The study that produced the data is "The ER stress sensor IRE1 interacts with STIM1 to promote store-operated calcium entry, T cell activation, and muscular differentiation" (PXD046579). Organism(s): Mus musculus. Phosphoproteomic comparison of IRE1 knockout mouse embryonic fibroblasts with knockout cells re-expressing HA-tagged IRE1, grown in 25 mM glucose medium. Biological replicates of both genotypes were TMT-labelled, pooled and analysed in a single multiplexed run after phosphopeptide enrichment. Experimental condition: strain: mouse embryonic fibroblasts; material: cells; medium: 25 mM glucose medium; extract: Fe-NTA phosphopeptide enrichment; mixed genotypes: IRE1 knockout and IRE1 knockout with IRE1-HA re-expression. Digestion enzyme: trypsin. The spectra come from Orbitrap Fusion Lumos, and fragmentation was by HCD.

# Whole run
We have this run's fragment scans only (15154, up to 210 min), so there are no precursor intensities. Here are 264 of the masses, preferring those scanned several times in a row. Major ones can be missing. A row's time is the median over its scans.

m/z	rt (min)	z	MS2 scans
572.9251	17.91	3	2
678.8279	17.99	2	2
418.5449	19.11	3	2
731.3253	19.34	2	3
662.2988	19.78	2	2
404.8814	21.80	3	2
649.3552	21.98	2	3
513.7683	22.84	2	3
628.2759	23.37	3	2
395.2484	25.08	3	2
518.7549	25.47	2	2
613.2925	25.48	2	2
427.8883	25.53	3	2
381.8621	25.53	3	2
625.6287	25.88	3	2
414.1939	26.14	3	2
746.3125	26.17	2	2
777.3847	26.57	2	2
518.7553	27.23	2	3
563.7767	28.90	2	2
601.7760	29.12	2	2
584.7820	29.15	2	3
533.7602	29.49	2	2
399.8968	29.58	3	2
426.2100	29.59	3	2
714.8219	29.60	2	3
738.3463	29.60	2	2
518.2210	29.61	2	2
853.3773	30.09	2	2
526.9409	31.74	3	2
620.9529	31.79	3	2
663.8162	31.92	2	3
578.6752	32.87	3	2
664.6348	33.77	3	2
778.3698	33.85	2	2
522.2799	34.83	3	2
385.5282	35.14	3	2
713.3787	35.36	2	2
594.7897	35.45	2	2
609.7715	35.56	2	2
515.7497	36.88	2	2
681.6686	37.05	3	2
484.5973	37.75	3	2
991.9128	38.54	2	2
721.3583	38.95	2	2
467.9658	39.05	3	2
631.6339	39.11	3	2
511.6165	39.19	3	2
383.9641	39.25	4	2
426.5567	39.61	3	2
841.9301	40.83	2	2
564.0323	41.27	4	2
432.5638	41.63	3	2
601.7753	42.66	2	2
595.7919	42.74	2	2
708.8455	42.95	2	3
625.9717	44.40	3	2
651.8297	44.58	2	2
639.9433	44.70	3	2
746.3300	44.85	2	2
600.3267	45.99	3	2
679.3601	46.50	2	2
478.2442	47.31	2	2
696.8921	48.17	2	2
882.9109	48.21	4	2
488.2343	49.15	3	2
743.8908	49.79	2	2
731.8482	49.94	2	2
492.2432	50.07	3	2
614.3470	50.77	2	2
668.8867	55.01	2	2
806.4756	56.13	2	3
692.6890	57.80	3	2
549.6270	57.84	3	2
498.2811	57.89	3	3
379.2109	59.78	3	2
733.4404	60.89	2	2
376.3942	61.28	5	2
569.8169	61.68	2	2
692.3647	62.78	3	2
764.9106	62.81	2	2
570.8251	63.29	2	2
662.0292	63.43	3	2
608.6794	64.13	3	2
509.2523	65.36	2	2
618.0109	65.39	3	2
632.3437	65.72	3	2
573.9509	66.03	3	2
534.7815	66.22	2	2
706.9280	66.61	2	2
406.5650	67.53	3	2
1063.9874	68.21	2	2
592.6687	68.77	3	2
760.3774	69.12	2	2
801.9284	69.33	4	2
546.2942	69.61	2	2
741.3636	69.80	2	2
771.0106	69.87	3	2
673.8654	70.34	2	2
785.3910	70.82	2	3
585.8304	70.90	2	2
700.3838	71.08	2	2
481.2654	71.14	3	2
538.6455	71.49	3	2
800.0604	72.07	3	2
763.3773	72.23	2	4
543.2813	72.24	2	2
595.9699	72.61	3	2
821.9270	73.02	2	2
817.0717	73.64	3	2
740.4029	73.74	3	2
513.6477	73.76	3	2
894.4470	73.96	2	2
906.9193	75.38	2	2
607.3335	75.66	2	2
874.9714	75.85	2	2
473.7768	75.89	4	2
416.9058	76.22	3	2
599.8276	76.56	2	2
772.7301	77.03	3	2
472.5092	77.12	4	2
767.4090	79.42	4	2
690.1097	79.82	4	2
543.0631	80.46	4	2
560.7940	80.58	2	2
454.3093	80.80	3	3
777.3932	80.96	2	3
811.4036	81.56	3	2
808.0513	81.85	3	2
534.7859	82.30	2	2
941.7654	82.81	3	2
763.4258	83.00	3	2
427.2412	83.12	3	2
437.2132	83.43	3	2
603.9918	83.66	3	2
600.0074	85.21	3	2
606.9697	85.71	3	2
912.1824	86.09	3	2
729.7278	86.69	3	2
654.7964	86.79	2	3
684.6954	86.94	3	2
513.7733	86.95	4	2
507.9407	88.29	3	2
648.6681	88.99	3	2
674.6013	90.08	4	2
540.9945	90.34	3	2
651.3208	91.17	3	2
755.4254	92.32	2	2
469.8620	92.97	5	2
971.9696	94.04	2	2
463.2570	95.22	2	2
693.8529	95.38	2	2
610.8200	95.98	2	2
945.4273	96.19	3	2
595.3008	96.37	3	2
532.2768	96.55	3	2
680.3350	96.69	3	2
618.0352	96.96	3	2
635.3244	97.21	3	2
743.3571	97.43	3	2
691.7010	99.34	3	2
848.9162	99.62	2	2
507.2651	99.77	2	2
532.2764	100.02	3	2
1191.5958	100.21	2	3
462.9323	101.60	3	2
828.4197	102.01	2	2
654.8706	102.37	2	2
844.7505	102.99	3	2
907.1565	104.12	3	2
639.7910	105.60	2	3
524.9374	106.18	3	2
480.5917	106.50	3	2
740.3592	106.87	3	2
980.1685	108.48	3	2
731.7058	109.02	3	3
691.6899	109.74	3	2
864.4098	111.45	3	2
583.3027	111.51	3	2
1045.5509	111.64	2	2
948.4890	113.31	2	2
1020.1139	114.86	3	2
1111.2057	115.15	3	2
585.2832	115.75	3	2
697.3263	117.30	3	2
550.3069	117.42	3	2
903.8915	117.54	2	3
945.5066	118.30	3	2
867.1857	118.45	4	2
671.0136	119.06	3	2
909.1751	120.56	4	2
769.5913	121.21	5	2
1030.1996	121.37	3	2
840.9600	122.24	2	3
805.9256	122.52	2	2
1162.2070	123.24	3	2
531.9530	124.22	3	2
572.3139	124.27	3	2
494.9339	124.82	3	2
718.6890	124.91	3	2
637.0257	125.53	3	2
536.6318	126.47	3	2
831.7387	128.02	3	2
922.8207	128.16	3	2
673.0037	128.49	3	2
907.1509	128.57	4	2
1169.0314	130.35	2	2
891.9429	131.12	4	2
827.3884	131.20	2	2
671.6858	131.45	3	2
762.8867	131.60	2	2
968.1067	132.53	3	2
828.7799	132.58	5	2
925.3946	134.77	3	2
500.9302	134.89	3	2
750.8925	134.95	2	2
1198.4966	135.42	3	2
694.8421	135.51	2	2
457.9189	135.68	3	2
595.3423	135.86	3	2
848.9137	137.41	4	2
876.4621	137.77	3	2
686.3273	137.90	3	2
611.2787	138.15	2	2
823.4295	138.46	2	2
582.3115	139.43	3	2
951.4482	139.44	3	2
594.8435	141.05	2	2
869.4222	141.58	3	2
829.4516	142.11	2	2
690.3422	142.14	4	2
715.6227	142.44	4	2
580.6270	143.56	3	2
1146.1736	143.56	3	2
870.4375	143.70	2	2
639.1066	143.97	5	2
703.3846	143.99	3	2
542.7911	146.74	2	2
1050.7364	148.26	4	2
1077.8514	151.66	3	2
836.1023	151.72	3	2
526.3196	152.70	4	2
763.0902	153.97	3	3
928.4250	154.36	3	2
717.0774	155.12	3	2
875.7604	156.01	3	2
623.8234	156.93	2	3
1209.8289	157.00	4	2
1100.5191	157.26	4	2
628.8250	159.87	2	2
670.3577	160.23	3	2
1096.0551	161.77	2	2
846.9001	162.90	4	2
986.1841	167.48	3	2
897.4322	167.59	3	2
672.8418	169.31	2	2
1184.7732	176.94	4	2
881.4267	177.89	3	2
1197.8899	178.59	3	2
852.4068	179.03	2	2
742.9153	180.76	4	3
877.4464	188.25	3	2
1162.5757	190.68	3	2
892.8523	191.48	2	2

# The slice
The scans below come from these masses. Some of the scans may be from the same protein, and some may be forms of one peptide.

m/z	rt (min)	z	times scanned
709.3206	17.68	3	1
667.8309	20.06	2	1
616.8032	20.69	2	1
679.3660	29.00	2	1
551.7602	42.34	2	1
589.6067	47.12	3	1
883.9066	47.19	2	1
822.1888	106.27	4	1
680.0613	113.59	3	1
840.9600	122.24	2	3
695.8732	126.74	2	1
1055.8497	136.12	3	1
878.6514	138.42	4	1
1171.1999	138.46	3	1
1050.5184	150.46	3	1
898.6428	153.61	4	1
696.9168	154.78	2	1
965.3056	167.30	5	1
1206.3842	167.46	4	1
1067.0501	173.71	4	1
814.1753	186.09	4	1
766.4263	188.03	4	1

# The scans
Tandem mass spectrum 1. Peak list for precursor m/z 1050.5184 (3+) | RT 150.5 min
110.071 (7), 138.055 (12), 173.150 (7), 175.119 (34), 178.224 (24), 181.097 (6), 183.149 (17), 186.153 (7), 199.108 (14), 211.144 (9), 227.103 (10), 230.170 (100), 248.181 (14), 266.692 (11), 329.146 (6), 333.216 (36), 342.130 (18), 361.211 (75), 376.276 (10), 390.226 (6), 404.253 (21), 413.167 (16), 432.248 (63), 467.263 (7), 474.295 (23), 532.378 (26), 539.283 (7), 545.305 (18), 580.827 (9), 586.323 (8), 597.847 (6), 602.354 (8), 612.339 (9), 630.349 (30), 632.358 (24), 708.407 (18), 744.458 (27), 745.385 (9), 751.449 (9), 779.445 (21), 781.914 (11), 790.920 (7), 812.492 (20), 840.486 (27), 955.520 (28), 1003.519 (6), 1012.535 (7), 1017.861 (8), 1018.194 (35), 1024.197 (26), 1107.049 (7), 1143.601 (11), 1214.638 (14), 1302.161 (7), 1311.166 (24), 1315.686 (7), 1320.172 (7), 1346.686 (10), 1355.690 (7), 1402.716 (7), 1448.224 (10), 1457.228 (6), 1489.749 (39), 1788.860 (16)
Best match: (+229.16)-MAPTPIPTRS(+79.97)PSDSSTASTPIAEQIER
Confidence in the match: 0.98
Fragment ions:
175.119  y1
181.097  int PT-H2O
183.149  int PI-CO
199.108  int PT
211.144  int PI
230.170  tag ion
329.146  int AEQ
333.216  a1
361.211  b1
404.253  a2
432.248  b2
539.283  int PIAEQ
545.305  y4
597.847  b9++
602.354  a4
612.339  b4-H2O
630.349  b4
632.358  b10-H3PO4++
745.385  y6
781.914  b13-H3PO4++
812.492  a6
840.486  b6
955.520  y8
1017.861  prec-H3PO4+++
1143.601  y10
1214.638  y11
1315.686  y12
1402.716  y13
1489.749  y14
1788.860  y17

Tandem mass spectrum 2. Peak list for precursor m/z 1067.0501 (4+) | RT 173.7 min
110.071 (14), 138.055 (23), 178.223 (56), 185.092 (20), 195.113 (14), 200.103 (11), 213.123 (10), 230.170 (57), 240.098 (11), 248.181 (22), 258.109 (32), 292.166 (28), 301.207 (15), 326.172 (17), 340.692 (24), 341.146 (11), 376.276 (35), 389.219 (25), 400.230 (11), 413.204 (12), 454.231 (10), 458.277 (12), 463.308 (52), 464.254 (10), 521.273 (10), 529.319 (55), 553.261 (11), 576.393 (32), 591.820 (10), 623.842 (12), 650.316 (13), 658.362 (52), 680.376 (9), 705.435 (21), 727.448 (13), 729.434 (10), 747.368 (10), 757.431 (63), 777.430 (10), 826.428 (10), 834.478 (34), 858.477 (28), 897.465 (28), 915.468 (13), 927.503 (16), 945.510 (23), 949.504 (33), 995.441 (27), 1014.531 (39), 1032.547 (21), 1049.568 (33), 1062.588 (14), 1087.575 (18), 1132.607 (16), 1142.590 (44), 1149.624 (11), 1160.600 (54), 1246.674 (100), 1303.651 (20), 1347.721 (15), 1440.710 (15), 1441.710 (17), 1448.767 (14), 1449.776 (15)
Best match: (+229.16)-ALDEVTSSQPPPPPPPPPPTQEAQETTPSLDEELSK(+229.16)
Confidence in the match: 0.99
Fragment ions:
185.092  int PS
195.113  int PP
200.103  int AQ
230.170  tag ion
240.098  int QE-H2O
258.109  int QE
292.166  int PPP
301.207  b1
376.276  y1
389.219  int PPPP
413.204  int PSLD
463.308  y2
521.273  int PPPTQ
529.319  b3
553.261  int PPTQE
576.393  y3
623.842  y9++
650.316  int PPPTQE
658.362  b4
705.435  y4
729.434  a5
757.431  b5
834.478  y5
858.477  b6
927.503  b7-H2O
945.510  b7
949.504  y6
1014.531  b8-H2O
1032.547  b8
1062.588  y7
1132.607  a9
1142.590  b9-H2O
1149.624  y8
1160.600  b9
1246.674  y9
1347.721  y10
1448.767  y11
1449.776  y11 M+1

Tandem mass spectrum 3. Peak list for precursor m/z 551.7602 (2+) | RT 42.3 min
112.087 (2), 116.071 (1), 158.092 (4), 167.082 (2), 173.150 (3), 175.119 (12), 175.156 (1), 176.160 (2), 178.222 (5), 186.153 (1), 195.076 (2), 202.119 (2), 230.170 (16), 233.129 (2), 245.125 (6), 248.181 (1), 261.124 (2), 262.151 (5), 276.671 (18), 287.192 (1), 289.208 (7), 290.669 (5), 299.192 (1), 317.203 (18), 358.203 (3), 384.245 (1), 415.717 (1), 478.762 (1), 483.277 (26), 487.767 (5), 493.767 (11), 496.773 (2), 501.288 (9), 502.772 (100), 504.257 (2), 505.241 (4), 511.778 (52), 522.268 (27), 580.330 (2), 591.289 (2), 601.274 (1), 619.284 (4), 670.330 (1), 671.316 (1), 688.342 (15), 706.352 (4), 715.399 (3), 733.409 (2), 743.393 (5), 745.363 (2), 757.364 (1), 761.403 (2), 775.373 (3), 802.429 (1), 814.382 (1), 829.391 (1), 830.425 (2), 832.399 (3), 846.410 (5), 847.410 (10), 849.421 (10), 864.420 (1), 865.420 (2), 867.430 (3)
Best match: (+229.16)-SPS(+79.97)PYSR
Confidence in the match: 0.95
Alternative assignments: (+229.16)-S(+79.97)PSPYSR (0.05)
Fragment ions for the leading candidate:
112.087  imm(R-NH3)
158.092  y1-NH3
175.119  y1
230.170  tag ion
233.129  int PY-CO
245.125  y2-NH3
261.124  int PY
262.151  y2
289.208  a1
317.203  b1
483.277  b3-H3PO4
502.772  prec-H3PO4++
504.257  y4-H2O
505.241  y4-NH3
522.268  y4
580.330  b4-H3PO4
591.289  y5-H3PO4
688.342  y6-H3PO4
743.393  b5-H3PO4
830.425  b6-H3PO4

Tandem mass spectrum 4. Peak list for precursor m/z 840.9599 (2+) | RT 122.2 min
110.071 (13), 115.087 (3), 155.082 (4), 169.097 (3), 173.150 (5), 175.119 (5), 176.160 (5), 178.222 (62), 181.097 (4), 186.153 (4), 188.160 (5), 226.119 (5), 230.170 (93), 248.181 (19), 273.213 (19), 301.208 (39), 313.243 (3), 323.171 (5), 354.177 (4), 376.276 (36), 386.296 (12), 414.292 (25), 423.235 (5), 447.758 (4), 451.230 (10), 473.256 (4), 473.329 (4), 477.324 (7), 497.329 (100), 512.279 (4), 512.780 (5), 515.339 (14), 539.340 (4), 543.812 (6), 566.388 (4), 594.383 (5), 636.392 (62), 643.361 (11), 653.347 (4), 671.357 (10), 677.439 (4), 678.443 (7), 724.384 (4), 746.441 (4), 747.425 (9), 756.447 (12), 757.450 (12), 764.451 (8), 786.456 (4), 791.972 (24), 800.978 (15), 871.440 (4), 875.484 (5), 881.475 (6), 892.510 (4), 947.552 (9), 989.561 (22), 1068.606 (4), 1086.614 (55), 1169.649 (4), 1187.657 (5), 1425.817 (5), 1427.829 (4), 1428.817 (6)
Best match: (+229.16)-AIT(+79.97)PPQQPYK(+229.16)
Confidence in the match: 0.99
Fragment ions:
226.119  int PQ
230.170  tag ion
273.213  a1
301.208  b1
323.171  int PPQ
354.177  int PQQ
376.276  y1
386.296  a2
414.292  b2
451.230  int PPQQ
497.329  b3-H3PO4
539.340  y2
543.812  y7++
594.383  b4-H3PO4
636.392  y3
746.441  y4-H2O
747.425  y4-NH3
764.451  y4
791.972  prec-H3PO4++
875.484  y5-NH3
892.510  y5
947.552  b7-H3PO4
989.561  y6
1086.614  y7
1169.649  y8-H3PO4

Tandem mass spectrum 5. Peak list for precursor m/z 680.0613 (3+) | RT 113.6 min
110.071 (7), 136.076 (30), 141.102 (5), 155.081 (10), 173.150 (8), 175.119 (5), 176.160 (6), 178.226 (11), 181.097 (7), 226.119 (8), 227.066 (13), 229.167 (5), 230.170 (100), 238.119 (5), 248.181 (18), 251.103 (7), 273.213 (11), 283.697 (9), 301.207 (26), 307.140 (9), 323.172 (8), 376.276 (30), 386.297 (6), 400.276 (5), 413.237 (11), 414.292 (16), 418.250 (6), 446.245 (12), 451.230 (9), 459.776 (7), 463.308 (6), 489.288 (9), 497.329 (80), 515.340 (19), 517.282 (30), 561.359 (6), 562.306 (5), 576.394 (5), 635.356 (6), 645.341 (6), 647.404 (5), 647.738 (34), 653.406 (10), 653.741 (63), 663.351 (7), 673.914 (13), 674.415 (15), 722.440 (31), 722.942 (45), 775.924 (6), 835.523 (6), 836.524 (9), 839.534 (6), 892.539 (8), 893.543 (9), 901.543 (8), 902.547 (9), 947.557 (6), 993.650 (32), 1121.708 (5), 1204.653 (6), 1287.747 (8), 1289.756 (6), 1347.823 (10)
Compared with scan 4, this peptide measures about 357.26 Da heavier. Shared peaks include that scan's b1, b2 and y1. Moved by the same mass, divided by the ion's charge: that scan's y3 to 993.650 (y4 here), y4 to 1121.708 (y5 here), y7++ to 722.440 (y8++ here).
Best match: (+229.16)-AIT(+79.97)PPQQPYK(+229.16)K(+229.16)
Confidence in the match: 0.99
Fragment ions:
136.076  imm(Y)
230.170  tag ion
273.213  a1
301.207  b1
323.172  int PPQ
376.276  y1
386.297  a2
414.292  b2
451.230  int PPQQ
497.329  y4++
561.359  y5++
647.404  prec-H3PO4+++
673.914  y7++
674.415  y7++ M+1
722.440  y8++
722.942  y8++ M+1
947.557  b7-H3PO4
993.650  y4
1121.708  y5

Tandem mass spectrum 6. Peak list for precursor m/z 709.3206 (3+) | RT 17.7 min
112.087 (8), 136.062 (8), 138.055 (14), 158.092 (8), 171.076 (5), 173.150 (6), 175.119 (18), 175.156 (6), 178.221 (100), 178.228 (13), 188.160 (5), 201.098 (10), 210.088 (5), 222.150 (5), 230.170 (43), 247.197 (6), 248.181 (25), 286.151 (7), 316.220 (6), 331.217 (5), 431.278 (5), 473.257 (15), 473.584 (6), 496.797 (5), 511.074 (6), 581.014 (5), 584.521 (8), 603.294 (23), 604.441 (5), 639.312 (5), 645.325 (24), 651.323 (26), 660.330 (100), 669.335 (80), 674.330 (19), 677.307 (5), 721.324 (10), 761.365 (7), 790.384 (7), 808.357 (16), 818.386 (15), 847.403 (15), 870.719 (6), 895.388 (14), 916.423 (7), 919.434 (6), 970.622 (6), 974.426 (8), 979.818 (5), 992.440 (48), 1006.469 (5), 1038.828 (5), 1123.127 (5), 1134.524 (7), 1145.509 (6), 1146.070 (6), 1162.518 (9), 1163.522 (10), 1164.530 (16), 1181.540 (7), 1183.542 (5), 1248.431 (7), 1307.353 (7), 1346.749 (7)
Best match: (+229.16)-DGSGGASGTSQPSSGGGSSNSR
Confidence in the match: 0.99
Fragment ions:
112.087  imm(R-NH3)
158.092  y1-NH3
175.119  y1
230.170  tag ion
603.294  b5
674.330  b6
721.324  y8
761.365  b7
808.357  y9
818.386  b8
895.388  y10
919.434  b9
974.426  y11-H2O
992.440  y11
1006.469  b10
1134.524  b11

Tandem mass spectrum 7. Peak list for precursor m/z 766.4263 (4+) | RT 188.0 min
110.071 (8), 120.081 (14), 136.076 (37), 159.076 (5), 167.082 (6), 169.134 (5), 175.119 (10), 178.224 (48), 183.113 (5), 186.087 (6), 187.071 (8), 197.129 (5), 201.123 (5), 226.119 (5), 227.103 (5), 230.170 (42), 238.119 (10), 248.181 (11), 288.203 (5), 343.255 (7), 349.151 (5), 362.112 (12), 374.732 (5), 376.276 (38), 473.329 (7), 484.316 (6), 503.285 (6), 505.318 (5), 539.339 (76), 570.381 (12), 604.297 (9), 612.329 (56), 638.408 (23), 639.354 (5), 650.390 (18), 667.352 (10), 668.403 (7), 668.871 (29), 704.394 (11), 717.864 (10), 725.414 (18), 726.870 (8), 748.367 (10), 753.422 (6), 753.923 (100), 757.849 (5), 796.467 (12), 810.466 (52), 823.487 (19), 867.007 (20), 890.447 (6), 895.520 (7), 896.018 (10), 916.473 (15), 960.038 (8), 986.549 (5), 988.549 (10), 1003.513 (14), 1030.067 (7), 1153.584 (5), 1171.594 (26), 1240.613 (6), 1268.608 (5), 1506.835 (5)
Best match: (+229.16)-C(+57.02)VDK(+229.16)FDIIGIIGEGTYGQVYK(+229.16)
Confidence in the match: 0.99
Fragment ions:
120.081  imm(F)
136.076  imm(Y)
159.076  int GT
186.087  int GQ
187.071  int GE
230.170  tag ion
349.151  int YGQ
376.276  y1
539.339  y2
604.297  b3
612.329  b6++
638.408  y3
668.871  b7++
725.414  b8++
753.923  b9++
810.466  b10++
823.487  y5
867.007  b11++
895.520  b12++
896.018  b12++ M+1
960.038  b13++
986.549  y6
988.549  b14++
1030.067  b15-H2O++
1506.835  b9

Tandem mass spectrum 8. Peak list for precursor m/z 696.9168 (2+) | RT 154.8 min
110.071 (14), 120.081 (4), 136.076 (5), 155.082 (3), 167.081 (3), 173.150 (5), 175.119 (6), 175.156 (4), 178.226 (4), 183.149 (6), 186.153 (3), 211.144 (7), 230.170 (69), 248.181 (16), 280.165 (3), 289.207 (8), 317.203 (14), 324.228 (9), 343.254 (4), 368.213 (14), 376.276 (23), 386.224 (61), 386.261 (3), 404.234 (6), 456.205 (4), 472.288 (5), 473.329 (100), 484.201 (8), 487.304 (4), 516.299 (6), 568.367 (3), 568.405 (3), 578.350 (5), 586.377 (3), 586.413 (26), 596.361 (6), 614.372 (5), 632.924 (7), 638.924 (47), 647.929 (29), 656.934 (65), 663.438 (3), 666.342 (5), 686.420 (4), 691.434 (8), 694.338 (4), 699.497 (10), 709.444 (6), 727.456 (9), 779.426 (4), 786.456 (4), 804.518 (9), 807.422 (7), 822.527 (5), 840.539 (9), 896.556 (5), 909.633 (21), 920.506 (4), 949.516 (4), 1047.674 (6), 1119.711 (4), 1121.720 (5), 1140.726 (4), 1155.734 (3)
Best match: (+229.16)-SS(+79.97)PIILPK(+229.16)
Confidence in the match: 0.99
Fragment ions:
183.149  int PI-CO
211.144  int PI
230.170  tag ion
289.207  a1
317.203  b1
324.228  int PII
376.276  y1
386.224  b2-H3PO4
456.205  a2
473.329  y2
484.201  b2
568.405  y3-H2O
586.413  y3
596.361  b4-H3PO4
647.929  prec-H3PO4++
666.342  a4
694.338  b4
699.497  y4
709.444  b5-H3PO4
779.426  a5
807.422  b5
822.527  b6-H3PO4
909.633  y6
920.506  b6

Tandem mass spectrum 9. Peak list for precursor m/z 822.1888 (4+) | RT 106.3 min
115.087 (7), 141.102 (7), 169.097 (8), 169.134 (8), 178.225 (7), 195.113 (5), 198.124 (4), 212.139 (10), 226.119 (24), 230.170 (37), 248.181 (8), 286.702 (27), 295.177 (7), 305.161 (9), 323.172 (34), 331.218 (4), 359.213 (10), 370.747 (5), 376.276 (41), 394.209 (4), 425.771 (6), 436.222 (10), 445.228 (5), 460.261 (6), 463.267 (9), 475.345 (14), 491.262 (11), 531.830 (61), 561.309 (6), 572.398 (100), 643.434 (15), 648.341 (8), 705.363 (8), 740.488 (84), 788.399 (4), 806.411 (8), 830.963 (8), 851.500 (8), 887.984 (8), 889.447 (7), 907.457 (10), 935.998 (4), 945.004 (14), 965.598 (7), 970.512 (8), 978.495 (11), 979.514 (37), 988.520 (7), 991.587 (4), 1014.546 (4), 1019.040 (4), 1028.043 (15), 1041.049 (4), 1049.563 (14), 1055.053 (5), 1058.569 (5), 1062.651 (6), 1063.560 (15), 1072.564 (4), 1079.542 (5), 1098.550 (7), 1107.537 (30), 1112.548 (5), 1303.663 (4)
Best match: (+229.16)-ETTSGTTAEPVK(+229.16)NNS(+79.97)PAPPQPAPVK(+229.16)
Confidence in the match: 0.99
Fragment ions:
141.102  int PA-CO
169.097  int PA
195.113  int PP
198.124  int PQ-CO
226.119  int PQ
230.170  tag ion
286.702  y3++
323.172  int PPQ
331.218  a1
359.213  b1
370.747  y5++
376.276  y1
394.209  int APPQ
460.261  b2
475.345  y2
491.262  int PAPPQ
531.830  y8++
561.309  b3
572.398  y3
643.434  y4
648.341  b4
705.363  b5
740.488  y5
788.399  b6-H2O
806.411  b6
830.963  b12++
887.984  b13++
889.447  b7-H2O
907.457  b7
935.998  b14-H2O++
945.004  b14++
965.598  y7
978.495  b8
979.514  b15-H3PO4++
1028.043  b16-H3PO4++
1062.651  y8
1063.560  b17-H3PO4++
1079.542  a9
1107.537  b9
1112.548  b17++
1303.663  b11

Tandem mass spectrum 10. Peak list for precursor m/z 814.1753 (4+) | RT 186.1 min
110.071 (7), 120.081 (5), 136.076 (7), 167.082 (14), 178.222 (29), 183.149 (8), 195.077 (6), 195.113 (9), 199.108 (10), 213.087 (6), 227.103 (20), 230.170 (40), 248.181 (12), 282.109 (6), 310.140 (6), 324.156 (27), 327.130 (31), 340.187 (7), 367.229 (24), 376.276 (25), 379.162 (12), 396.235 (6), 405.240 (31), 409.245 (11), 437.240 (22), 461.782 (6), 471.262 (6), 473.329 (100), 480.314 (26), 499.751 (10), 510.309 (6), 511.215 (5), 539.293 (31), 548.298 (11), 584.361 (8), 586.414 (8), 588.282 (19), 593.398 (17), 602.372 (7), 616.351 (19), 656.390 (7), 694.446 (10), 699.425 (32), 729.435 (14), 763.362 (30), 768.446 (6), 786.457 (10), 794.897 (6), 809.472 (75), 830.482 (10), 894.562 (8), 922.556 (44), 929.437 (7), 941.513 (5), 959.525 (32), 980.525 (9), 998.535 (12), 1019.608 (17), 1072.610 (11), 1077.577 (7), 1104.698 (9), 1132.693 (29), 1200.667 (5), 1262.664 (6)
Best match: (+229.16)-HLLTDLPLPPELPGGDPSPPDS(+79.97)PEPK(+229.16)
Confidence in the match: 0.60
Alternative assignments: (+229.16)-HLLTDLPLPPELPGGDPS(+79.97)PPDSPEPK(+229.16) (0.40)
Fragment ions for the leading candidate:
110.071  imm(H)
195.113  int PP
199.108  int PE-CO
213.087  int DP
227.103  int PE
230.170  tag ion
310.140  int PPD
324.156  int PPE
327.130  int PGGD
340.187  int PEL
367.229  b1
376.276  y1
396.235  b5-H2O++
405.240  b5++
437.240  int LPPE
461.782  b6++
473.329  y2
480.314  b2
510.309  b7++
511.215  int PGGDPS
539.293  y8-H3PO4++
584.361  y3-H2O
588.282  y8++
593.398  b3
602.372  y3
694.446  b4
699.425  y4
768.446  y5-H3PO4
809.472  b5
894.562  a6
922.556  b6
980.525  y7-H3PO4
1019.608  b7
1077.577  y8-H3PO4
1104.698  a8
1132.693  b8

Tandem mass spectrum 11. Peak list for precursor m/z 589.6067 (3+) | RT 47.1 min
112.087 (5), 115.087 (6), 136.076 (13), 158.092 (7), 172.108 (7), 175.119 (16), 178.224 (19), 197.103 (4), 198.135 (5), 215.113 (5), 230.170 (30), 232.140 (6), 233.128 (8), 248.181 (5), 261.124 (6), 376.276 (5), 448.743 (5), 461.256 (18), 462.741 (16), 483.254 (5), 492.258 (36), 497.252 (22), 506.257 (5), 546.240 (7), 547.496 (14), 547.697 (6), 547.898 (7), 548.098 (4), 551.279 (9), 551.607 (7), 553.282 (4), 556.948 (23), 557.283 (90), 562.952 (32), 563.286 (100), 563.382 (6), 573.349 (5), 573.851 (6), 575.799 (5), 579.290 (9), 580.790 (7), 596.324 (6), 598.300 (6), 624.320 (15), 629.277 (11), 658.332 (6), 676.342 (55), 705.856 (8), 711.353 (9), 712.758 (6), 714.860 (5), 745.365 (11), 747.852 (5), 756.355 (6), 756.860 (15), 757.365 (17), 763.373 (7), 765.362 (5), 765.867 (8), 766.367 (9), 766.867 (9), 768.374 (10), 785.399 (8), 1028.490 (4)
Best match: (+229.16)-SGSYSGRS(+79.97)PSPYGR
Confidence in the match: 0.99
Fragment ions:
112.087  imm(R-NH3)
136.076  imm(Y)
158.092  y1-NH3
175.119  y1
215.113  y2-NH3
230.170  tag ion
232.140  y2
461.256  b3
462.741  b7++
492.258  y4
497.252  b8-H3PO4++
546.240  b8++
556.948  prec-H3PO4+++
579.290  y5
596.324  a4
624.320  b4
629.277  b10-H2O++
658.332  y6-H2O
676.342  y6
711.353  b5
745.365  y7-H3PO4
768.374  b6

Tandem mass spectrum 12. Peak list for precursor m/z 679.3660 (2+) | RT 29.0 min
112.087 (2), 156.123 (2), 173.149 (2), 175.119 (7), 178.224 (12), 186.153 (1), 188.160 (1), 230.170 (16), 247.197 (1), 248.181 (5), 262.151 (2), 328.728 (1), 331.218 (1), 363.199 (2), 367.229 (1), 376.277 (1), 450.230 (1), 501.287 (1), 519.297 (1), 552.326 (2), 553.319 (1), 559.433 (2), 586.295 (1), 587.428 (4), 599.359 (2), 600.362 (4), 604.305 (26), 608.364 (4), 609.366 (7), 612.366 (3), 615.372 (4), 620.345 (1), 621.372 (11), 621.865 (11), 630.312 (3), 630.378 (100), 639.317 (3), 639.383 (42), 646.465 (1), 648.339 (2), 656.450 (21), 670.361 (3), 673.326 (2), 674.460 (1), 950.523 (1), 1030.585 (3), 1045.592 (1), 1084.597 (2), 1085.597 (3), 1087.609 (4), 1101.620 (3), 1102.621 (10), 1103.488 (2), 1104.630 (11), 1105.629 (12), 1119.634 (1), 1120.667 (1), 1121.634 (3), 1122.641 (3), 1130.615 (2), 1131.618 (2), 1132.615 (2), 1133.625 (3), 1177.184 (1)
Best match: (+229.16)-K(+229.16)S(+79.97)PGSTSR
Confidence in the match: 0.99
Fragment ions:
112.087  imm(R-NH3)
175.119  y1
230.170  tag ion
262.151  y2
363.199  y3
450.230  y4
559.433  a1
586.295  y6-H2O
587.428  b1
604.305  y6
630.378  prec-H3PO4++
656.450  b2-H3PO4
670.361  prec-H2O++
673.326  y7-H3PO4

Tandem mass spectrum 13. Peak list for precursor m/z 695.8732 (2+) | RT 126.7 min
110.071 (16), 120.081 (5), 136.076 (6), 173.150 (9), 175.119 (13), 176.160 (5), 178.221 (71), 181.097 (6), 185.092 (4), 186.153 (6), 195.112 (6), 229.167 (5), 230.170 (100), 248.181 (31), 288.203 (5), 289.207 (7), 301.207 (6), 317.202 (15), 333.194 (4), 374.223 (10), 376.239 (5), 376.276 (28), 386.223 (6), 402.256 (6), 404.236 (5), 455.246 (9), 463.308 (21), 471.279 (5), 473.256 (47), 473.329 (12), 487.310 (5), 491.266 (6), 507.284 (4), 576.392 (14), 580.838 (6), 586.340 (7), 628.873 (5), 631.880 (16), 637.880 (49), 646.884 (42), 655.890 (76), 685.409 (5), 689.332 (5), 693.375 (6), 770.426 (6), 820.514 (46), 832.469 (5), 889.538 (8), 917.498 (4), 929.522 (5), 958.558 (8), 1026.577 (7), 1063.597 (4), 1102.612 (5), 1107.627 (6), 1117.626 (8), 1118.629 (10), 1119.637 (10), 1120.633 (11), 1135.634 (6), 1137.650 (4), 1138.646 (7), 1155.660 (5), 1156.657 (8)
Best match: (+229.16)-SSS(+79.97)PFLSK(+229.16)
Confidence in the match: 0.98
Fragment ions:
120.081  imm(F)
230.170  tag ion
289.207  a1
317.202  b1
376.239  a2
376.276  y1
386.223  b2-H2O
404.236  b2
463.308  y2
473.256  b3-H3PO4
576.392  y3
646.884  prec-H3PO4++
820.514  y5
889.538  y6-H3PO4
917.498  b7-H3PO4

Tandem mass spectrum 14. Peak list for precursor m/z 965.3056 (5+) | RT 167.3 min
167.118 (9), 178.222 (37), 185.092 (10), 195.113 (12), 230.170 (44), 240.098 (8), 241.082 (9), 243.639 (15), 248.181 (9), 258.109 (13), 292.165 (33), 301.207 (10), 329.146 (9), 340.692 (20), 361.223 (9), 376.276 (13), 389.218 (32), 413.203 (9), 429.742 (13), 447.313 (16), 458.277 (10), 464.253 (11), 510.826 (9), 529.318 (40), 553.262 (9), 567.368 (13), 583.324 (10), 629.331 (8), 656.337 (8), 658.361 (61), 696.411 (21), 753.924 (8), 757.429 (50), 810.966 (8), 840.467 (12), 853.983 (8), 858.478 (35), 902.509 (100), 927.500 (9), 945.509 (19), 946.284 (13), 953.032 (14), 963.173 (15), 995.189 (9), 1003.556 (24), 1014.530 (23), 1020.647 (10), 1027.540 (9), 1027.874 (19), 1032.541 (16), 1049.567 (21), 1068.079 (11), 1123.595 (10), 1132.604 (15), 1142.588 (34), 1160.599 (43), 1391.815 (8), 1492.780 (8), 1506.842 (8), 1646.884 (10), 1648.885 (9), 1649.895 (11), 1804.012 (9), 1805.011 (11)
Against scan 2, this peptide measures about 557.32 Da heavier. Recurring here: that scan's b3, b4, b5, b6, b7, b8, b9 and y1. Moved by the same mass, divided by the ion's charge: scan 2's y2 to 1020.647 (y5 here), y5 to 1391.815 (y8 here), y6 to 1506.842 (y9 here), y9 to 1804.012 (y12 here), y9++ to 902.509 (y12++ here).
Best match: (+229.16)-ALDEVTSSQPPPPPPPPPPTQEAQETTPSLDEELSK(+229.16)EAK(+229.16)
Confidence in the match: 0.99
Fragment ions:
167.118  int PP-CO
185.092  int PS
195.113  int PP
230.170  tag ion
240.098  int QE-H2O
258.109  int QE
292.165  int PPP
301.207  b1
329.146  int QEA
376.276  y1
389.218  int PPPP
413.203  int PSLD
447.313  y2
510.826  y5++
529.318  b3
553.262  int PPTQE
567.368  y6++
583.324  int PPPPPP
658.361  b4
696.411  y8++
753.924  y9++
757.429  b5
840.467  b6-H2O
853.983  y11++
858.478  b6
902.509  y12++
927.500  b7-H2O
945.509  b7
953.032  y13++
995.189  y23+++
1003.556  y14++
1014.530  b8-H2O
1020.647  y5
1027.540  y24+++
1027.874  y24+++ M+1
1032.541  b8
1068.079  y15++
1123.595  y16-NH3++
1132.604  a9
1142.588  b9-H2O
1160.599  b9
1391.815  y8
1506.842  y9
1804.012  y12
1805.011  y12 M+1

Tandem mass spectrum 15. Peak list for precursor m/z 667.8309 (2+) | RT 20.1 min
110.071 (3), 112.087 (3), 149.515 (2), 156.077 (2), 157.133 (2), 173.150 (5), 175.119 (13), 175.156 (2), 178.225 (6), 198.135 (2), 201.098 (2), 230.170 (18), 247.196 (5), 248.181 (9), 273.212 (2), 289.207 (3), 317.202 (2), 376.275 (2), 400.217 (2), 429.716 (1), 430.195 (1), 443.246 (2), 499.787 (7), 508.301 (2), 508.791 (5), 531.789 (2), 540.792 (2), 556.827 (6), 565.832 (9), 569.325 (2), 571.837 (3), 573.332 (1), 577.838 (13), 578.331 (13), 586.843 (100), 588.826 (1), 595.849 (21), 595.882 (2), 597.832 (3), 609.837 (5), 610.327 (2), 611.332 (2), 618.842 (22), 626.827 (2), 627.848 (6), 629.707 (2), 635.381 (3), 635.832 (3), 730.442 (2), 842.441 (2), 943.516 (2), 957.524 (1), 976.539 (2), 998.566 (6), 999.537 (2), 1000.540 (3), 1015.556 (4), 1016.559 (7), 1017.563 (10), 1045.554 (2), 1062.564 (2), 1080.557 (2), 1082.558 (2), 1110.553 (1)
Best match: (+229.16)-SGS(+79.97)M(+15.99)K(+229.16)DR
Confidence in the match: 0.80
Alternative assignments: (+229.16)-S(+79.97)GSM(+15.99)K(+229.16)DR (0.10)
Fragment ions for the leading candidate:
112.087  imm(R-NH3)
175.119  y1
230.170  tag ion
289.207  a1
317.202  b1
443.246  b3-H3PO4
531.789  b6-H3PO4++
618.842  prec-H3PO4++
635.832  prec-CH4SO++
730.442  y4-CH4SO
1062.564  b6-H3PO4

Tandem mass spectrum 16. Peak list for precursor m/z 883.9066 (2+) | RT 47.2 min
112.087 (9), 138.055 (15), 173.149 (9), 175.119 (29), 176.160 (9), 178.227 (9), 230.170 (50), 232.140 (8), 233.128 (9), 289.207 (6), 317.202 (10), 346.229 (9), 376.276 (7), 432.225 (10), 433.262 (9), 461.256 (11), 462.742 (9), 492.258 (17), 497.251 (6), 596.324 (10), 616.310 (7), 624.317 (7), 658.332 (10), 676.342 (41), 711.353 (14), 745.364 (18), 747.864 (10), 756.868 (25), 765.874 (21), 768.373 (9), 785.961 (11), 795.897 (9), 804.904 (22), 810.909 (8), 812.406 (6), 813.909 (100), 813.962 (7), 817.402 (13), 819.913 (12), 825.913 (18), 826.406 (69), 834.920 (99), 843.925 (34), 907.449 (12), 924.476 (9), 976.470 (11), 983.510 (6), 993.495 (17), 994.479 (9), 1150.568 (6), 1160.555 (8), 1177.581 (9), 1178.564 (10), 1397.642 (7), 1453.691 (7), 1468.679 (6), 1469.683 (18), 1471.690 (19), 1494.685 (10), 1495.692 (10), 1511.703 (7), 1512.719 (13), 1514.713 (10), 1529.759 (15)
The same neutral mass as scan 11, at another charge and at about the same time. Shared peaks include that scan's b4, b5, b6, b7++, y1, y2, y4 and y6.
Best match: (+229.16)-SGSYSGRS(+79.97)PSPYGR
Confidence in the match: 0.98
Fragment ions:
112.087  imm(R-NH3)
175.119  y1
230.170  tag ion
232.140  y2
289.207  a1
317.202  b1
346.229  a2
433.262  a3
461.256  b3
462.742  b7++
492.258  y4
497.251  b8-H3PO4++
596.324  a4
624.317  b4
658.332  y6-H2O
676.342  y6
711.353  b5
745.364  y7-H3PO4
747.864  b13-H3PO4++
768.373  b6
834.920  prec-H3PO4++
907.449  b7-NH3
924.476  b7
993.495  b8-H3PO4
1177.581  b10-H3PO4

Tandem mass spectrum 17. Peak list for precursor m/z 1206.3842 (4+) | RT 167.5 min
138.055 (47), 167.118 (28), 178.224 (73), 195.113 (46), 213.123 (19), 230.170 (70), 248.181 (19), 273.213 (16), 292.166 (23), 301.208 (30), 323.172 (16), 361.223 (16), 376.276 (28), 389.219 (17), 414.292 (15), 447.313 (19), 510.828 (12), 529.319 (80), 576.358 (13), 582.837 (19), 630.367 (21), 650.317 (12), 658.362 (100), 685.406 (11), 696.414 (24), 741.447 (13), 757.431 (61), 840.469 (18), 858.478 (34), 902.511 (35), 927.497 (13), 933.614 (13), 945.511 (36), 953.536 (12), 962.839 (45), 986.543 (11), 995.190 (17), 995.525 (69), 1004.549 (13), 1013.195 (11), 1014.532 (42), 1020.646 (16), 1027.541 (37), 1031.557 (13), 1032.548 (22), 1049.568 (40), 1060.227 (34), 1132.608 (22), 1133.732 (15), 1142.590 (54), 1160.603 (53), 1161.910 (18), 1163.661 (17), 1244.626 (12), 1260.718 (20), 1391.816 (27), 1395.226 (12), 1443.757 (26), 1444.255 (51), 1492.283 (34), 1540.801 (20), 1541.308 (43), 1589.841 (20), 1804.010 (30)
The same neutral mass as scan 14, in a different charge state and at about the same time. The peaks in common include scan 14's y5, y5++, y8, y8++, y12, y12++, y23+++ and y24+++.
Best match: (+229.16)-ALDEVTSSQPPPPPPPPPPTQEAQETTPSLDEELSK(+229.16)EAK(+229.16)
Confidence in the match: 0.99
Fragment ions:
167.118  int PP-CO
195.113  int PP
230.170  tag ion
273.213  a1
292.166  int PPP
301.208  b1
323.172  int QPP
376.276  y1
389.219  int PPPP
414.292  b2
447.313  y2
510.828  y5++
529.319  b3
576.358  y3
630.367  a4
650.317  int PPPTQE
658.362  b4
696.414  y8++
757.431  b5
840.469  b6-H2O
858.478  b6
902.511  y12++
927.497  b7-H2O
933.614  y4
945.511  b7
962.839  y22+++
995.190  y23+++
1004.549  a8
1014.532  b8-H2O
1020.646  y5
1027.541  y24+++
1032.548  b8
1132.608  a9
1133.732  y6
1142.590  b9-H2O
1160.603  b9
1391.816  y8
1395.226  y21++
1443.757  y22++
1444.255  y22++ M+1
1492.283  y23++
1540.801  y24++
1541.308  y24++ M+1
1804.010  y12

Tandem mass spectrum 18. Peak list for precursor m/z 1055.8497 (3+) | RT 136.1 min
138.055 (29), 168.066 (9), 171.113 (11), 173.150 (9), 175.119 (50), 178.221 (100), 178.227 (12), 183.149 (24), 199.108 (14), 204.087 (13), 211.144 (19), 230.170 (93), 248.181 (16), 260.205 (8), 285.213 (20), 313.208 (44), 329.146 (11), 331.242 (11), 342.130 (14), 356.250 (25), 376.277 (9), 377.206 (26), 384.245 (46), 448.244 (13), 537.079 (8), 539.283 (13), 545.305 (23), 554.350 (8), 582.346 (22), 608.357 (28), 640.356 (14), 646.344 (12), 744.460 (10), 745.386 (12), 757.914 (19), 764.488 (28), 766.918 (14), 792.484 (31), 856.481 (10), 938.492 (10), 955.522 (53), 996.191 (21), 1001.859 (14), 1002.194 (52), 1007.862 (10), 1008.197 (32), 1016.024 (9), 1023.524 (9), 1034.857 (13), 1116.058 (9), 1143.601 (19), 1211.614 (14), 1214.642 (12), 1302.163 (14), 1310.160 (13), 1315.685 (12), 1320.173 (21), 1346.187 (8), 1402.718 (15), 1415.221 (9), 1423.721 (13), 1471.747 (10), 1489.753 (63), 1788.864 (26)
Compared with scan 1, the neutral mass is about 15.99 Da heavier. Recurring here: scan 1's y6, y8, y10, y11, y12, y13, y14 and y17. Moved by the same mass: scan 1's b1 to 377.206, b2 to 448.244, b4 to 646.344, b6 to 856.481.
Best match: (+229.16)-M(+15.99)APTPIPTRS(+79.97)PSDSSTASTPIAEQIER
Confidence in the match: 0.95
Fragment ions:
175.119  y1
230.170  tag ion
329.146  int AEQ
377.206  b1
384.245  b2-CH4SO
448.244  b2
539.283  int PIAEQ
582.346  b4-CH4SO
640.356  b10-H3PO4++
646.344  b4
745.386  y6
792.484  b6-CH4SO
856.481  b6
938.492  y8-NH3
955.522  y8
1143.601  y10
1211.614  y23-H3PO4++
1214.642  y11
1315.685  y12
1346.187  y26-H3PO4++
1402.718  y13
1471.747  y14-H2O
1489.753  y14
1788.864  y17

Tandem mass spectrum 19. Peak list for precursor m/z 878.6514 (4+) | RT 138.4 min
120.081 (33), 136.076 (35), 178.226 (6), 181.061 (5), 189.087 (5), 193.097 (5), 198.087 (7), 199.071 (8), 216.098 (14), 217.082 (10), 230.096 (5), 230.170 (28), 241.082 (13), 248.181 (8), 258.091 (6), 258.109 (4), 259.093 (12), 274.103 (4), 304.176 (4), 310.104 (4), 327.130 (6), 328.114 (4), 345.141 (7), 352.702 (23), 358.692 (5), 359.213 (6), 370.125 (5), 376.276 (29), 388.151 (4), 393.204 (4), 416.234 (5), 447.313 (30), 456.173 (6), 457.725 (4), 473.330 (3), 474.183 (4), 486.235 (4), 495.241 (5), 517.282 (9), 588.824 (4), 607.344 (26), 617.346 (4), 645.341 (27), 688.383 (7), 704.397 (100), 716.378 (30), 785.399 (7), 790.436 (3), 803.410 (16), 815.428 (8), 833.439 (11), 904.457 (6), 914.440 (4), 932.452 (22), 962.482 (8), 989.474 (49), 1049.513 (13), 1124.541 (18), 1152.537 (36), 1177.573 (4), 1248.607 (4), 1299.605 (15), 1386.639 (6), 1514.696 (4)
Best match: (+229.16)-EGTQASEGYFSQSQEEEFAQSEEPC(+57.02)AK(+229.16)
Confidence in the match: 0.99
Fragment ions:
120.081  imm(F)
136.076  imm(Y)
189.087  int SE-CO
198.087  int SQ-H2O
199.071  int SE-H2O
216.098  int SQ
217.082  int SE
230.096  int PC(+57.02)-CO
230.170  tag ion
241.082  int EE-H2O
258.091  int PC(+57.02)
258.109  int QE
259.093  int EE
274.103  int SEG
304.176  y3++
327.130  int SQE-H2O
345.141  int SQE
352.702  y4++
359.213  b1
376.276  y1
416.234  b2
447.313  y2
474.183  int SQEE
517.282  b3
607.344  y3
617.346  a4
645.341  b4
688.383  a5
704.397  y4
716.378  b5
785.399  b6-H2O
803.410  b6
815.428  y5-H2O
833.439  y5
904.457  a7
914.440  b7-H2O
932.452  b7
962.482  y6
989.474  b8
1049.513  y7
1124.541  a9
1152.537  b9
1177.573  y8
1248.607  y9
1299.605  b10
1386.639  b11
1514.696  b12

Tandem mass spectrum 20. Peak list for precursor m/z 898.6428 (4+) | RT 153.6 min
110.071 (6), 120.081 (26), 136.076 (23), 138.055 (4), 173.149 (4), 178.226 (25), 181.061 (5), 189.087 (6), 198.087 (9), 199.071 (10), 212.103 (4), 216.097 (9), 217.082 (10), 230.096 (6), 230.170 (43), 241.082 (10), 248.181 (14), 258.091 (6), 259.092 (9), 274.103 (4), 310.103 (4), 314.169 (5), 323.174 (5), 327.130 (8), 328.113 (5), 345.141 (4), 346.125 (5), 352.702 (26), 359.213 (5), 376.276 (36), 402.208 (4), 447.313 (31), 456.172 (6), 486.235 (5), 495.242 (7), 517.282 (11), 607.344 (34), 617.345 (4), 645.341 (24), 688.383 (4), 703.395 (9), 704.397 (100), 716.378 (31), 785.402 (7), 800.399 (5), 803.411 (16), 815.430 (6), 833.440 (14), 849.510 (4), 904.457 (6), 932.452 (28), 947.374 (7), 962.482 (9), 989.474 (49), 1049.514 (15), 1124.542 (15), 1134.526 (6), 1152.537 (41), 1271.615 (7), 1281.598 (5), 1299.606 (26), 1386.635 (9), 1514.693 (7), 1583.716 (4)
Against scan 19, the neutral mass is about 79.97 Da heavier. Shared peaks include scan 19's y1, y2, y3, y4, y4++, y5, y6 and y7.
Best match: (+229.16)-EGTQASEGYFSQS(+79.97)QEEEFAQSEEPC(+57.02)AK(+229.16)
Confidence in the match: 0.95
Fragment ions:
120.081  imm(F)
136.076  imm(Y)
189.087  int SE-CO
198.087  int SQ-H2O
199.071  int SE-H2O
216.097  int SQ
217.082  int SE
230.096  int PC(+57.02)-CO
230.170  tag ion
241.082  int EE-H2O
258.091  int PC(+57.02)
259.092  int EE
274.103  int SEG
327.130  int QSE-H2O
328.113  int SEE-H2O
345.141  int QSE
346.125  int SEE
352.702  y4++
359.213  b1
376.276  y1
447.313  y2
517.282  b3
607.344  y3
617.345  a4
645.341  b4
688.383  a5
704.397  y4
716.378  b5
785.402  b6-H2O
803.411  b6
815.430  y5-H2O
833.440  y5
904.457  a7
932.452  b7
962.482  y6
989.474  b8
1049.514  y7
1124.542  a9
1134.526  b9-H2O
1152.537  b9
1271.615  a10
1281.598  b10-H2O
1299.606  b10
1386.635  b11
1514.693  b12
1583.716  b13-H3PO4

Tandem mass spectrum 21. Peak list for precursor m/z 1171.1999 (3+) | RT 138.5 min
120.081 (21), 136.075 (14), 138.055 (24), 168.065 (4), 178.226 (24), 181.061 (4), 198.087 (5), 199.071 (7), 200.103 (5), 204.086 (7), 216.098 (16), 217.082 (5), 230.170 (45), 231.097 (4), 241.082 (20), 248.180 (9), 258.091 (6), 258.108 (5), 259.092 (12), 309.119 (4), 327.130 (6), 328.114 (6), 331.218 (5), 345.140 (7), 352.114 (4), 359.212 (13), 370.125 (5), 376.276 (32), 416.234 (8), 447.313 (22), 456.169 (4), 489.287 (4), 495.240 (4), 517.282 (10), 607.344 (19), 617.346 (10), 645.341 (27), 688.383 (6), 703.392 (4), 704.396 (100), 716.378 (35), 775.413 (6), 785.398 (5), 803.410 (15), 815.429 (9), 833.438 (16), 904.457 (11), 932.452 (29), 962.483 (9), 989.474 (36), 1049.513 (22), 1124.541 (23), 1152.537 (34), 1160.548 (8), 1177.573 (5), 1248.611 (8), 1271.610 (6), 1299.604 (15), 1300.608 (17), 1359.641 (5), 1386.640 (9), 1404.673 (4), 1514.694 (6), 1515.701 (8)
Same neutral mass as scan 19, at another charge and at about the same time. Recurring here: that scan's y2, y3, y4, y5, y6, y7, y8 and y9.
Best match: (+229.16)-EGTQASEGYFSQSQEEEFAQSEEPC(+57.02)AK(+229.16)
Confidence in the match: 0.99
Fragment ions:
120.081  imm(F)
136.075  imm(Y)
198.087  int SQ-H2O
199.071  int SE-H2O
200.103  int QA
216.098  int SQ
217.082  int SE
230.170  tag ion
231.097  int EE-CO
241.082  int EE-H2O
258.091  int PC(+57.02)
258.108  int QE
259.092  int EE
327.130  int SQE-H2O
331.218  a1
345.140  int SQE
359.212  b1
376.276  y1
416.234  b2
447.313  y2
489.287  a3
517.282  b3
607.344  y3
617.346  a4
645.341  b4
688.383  a5
704.396  y4
716.378  b5
775.413  a6
785.398  b6-H2O
803.410  b6
815.429  y5-H2O
833.438  y5
904.457  a7
932.452  b7
962.483  y6
989.474  b8
1049.513  y7
1124.541  a9
1152.537  b9
1160.548  y8-NH3
1177.573  y8
1248.611  y9
1271.610  a10
1299.604  b10
1300.608  b10 M+1
1386.640  b11
1514.694  b12
1515.701  b12 M+1

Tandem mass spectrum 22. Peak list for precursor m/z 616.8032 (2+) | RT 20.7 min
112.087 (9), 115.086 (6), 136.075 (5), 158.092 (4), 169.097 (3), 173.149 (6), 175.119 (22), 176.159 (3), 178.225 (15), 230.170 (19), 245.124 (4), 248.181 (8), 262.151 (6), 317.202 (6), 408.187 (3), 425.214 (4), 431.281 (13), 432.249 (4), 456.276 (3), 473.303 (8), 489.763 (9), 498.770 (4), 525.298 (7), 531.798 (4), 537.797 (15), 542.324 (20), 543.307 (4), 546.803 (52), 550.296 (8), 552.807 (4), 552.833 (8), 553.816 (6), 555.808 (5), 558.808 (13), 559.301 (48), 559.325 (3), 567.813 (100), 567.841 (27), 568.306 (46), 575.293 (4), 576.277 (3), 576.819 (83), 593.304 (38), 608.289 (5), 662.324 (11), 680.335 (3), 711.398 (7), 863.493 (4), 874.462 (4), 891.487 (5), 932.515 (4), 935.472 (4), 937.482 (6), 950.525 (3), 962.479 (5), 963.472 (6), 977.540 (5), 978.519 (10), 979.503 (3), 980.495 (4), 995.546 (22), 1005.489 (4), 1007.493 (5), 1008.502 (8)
Best match: (+229.16)-SRS(+79.97)PAYSR
Confidence in the match: 0.99
Fragment ions:
112.087  imm(R-NH3)
136.075  imm(Y)
158.092  y1-NH3
175.119  y1
230.170  tag ion
245.124  y2-NH3
262.151  y2
317.202  b1
408.187  y3-NH3
425.214  y3
456.276  b2-NH3
473.303  b2
542.324  b3-H3PO4
567.813  prec-H3PO4++
575.293  y5-H2O
576.277  y5-NH3
593.304  y5
608.289  prec-NH3++
662.324  y6-H3PO4

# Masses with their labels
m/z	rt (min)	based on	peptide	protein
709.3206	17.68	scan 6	(+229.16)-DGSGGASGTSQPSSGGGSSNSR	Cdk12
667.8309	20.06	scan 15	(+229.16)-SGS(+79.97)M(+15.99)K(+229.16)DR (site uncertain)	Cdk12
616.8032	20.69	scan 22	(+229.16)-SRS(+79.97)PAYSR	Cdk12
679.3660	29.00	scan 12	(+229.16)-K(+229.16)S(+79.97)PGSTSR	Cdk12 (or a close relative)
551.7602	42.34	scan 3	(+229.16)-SPS(+79.97)PYSR (site uncertain)	Cdk12 (or a close relative)
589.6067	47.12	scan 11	(+229.16)-SGSYSGRS(+79.97)PSPYGR	Cdk12
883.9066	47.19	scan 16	(+229.16)-SGSYSGRS(+79.97)PSPYGR	Cdk12
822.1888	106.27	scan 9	(+229.16)-ETTSGTTAEPVK(+229.16)NNS(+79.97)PAPPQPAPVK(+229.16)	Cdk12
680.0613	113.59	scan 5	(+229.16)-AIT(+79.97)PPQQPYK(+229.16)K(+229.16)	Cdk12
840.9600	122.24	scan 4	(+229.16)-AIT(+79.97)PPQQPYK(+229.16)	Cdk12
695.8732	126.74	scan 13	(+229.16)-SSS(+79.97)PFLSK(+229.16)	Cdk12
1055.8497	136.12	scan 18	(+229.16)-M(+15.99)APTPIPTRS(+79.97)PSDSSTASTPIAEQIER	Dbn1
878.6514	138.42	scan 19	(+229.16)-EGTQASEGYFSQSQEEEFAQSEEPC(+57.02)AK(+229.16)	Dbn1
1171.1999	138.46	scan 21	(+229.16)-EGTQASEGYFSQSQEEEFAQSEEPC(+57.02)AK(+229.16)	Dbn1
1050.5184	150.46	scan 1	(+229.16)-MAPTPIPTRS(+79.97)PSDSSTASTPIAEQIER	Dbn1
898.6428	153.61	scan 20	(+229.16)-EGTQASEGYFSQS(+79.97)QEEEFAQSEEPC(+57.02)AK(+229.16)	Dbn1
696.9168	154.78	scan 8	(+229.16)-SS(+79.97)PIILPK(+229.16)	Cdk12
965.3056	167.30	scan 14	(+229.16)-ALDEVTSSQPPPPPPPPPPTQEAQETTPSLDEELSK(+229.16)EAK(+229.16)	Dbn1
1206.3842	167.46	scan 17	(+229.16)-ALDEVTSSQPPPPPPPPPPTQEAQETTPSLDEELSK(+229.16)EAK(+229.16)	Dbn1
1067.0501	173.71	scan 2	(+229.16)-ALDEVTSSQPPPPPPPPPPTQEAQETTPSLDEELSK(+229.16)	Dbn1
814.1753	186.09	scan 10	(+229.16)-HLLTDLPLPPELPGGDPSPPDS(+79.97)PEPK(+229.16) (site uncertain)	Cdk12
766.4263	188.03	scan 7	(+229.16)-C(+57.02)VDK(+229.16)FDIIGIIGEGTYGQVYK(+229.16)	Cdk12 (or a close relative)

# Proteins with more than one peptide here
- Scans 1, 2, 14, 17, 18, 19, 20 and 21: 4 peptides of Drebrin (Dbn1, Q9QXS6). These scans cover residues 376-441 and 646-672 of its 706 residues.
- Scans 3, 4, 5, 6, 7, 8, 9, 10, 11, 12, 13, 15, 16 and 22: 13 peptides of Cyclin-dependent kinase 12 (Cdk12, Q14AX6). These scans cover residues 12-33, 139-145, 263-270, 290-296, 315-328, 331-338, 356-363, 421-428, 660-696, 719-739 and 1065-1089 of its 1484 residues. 3 of the peptides could also come from a close relative.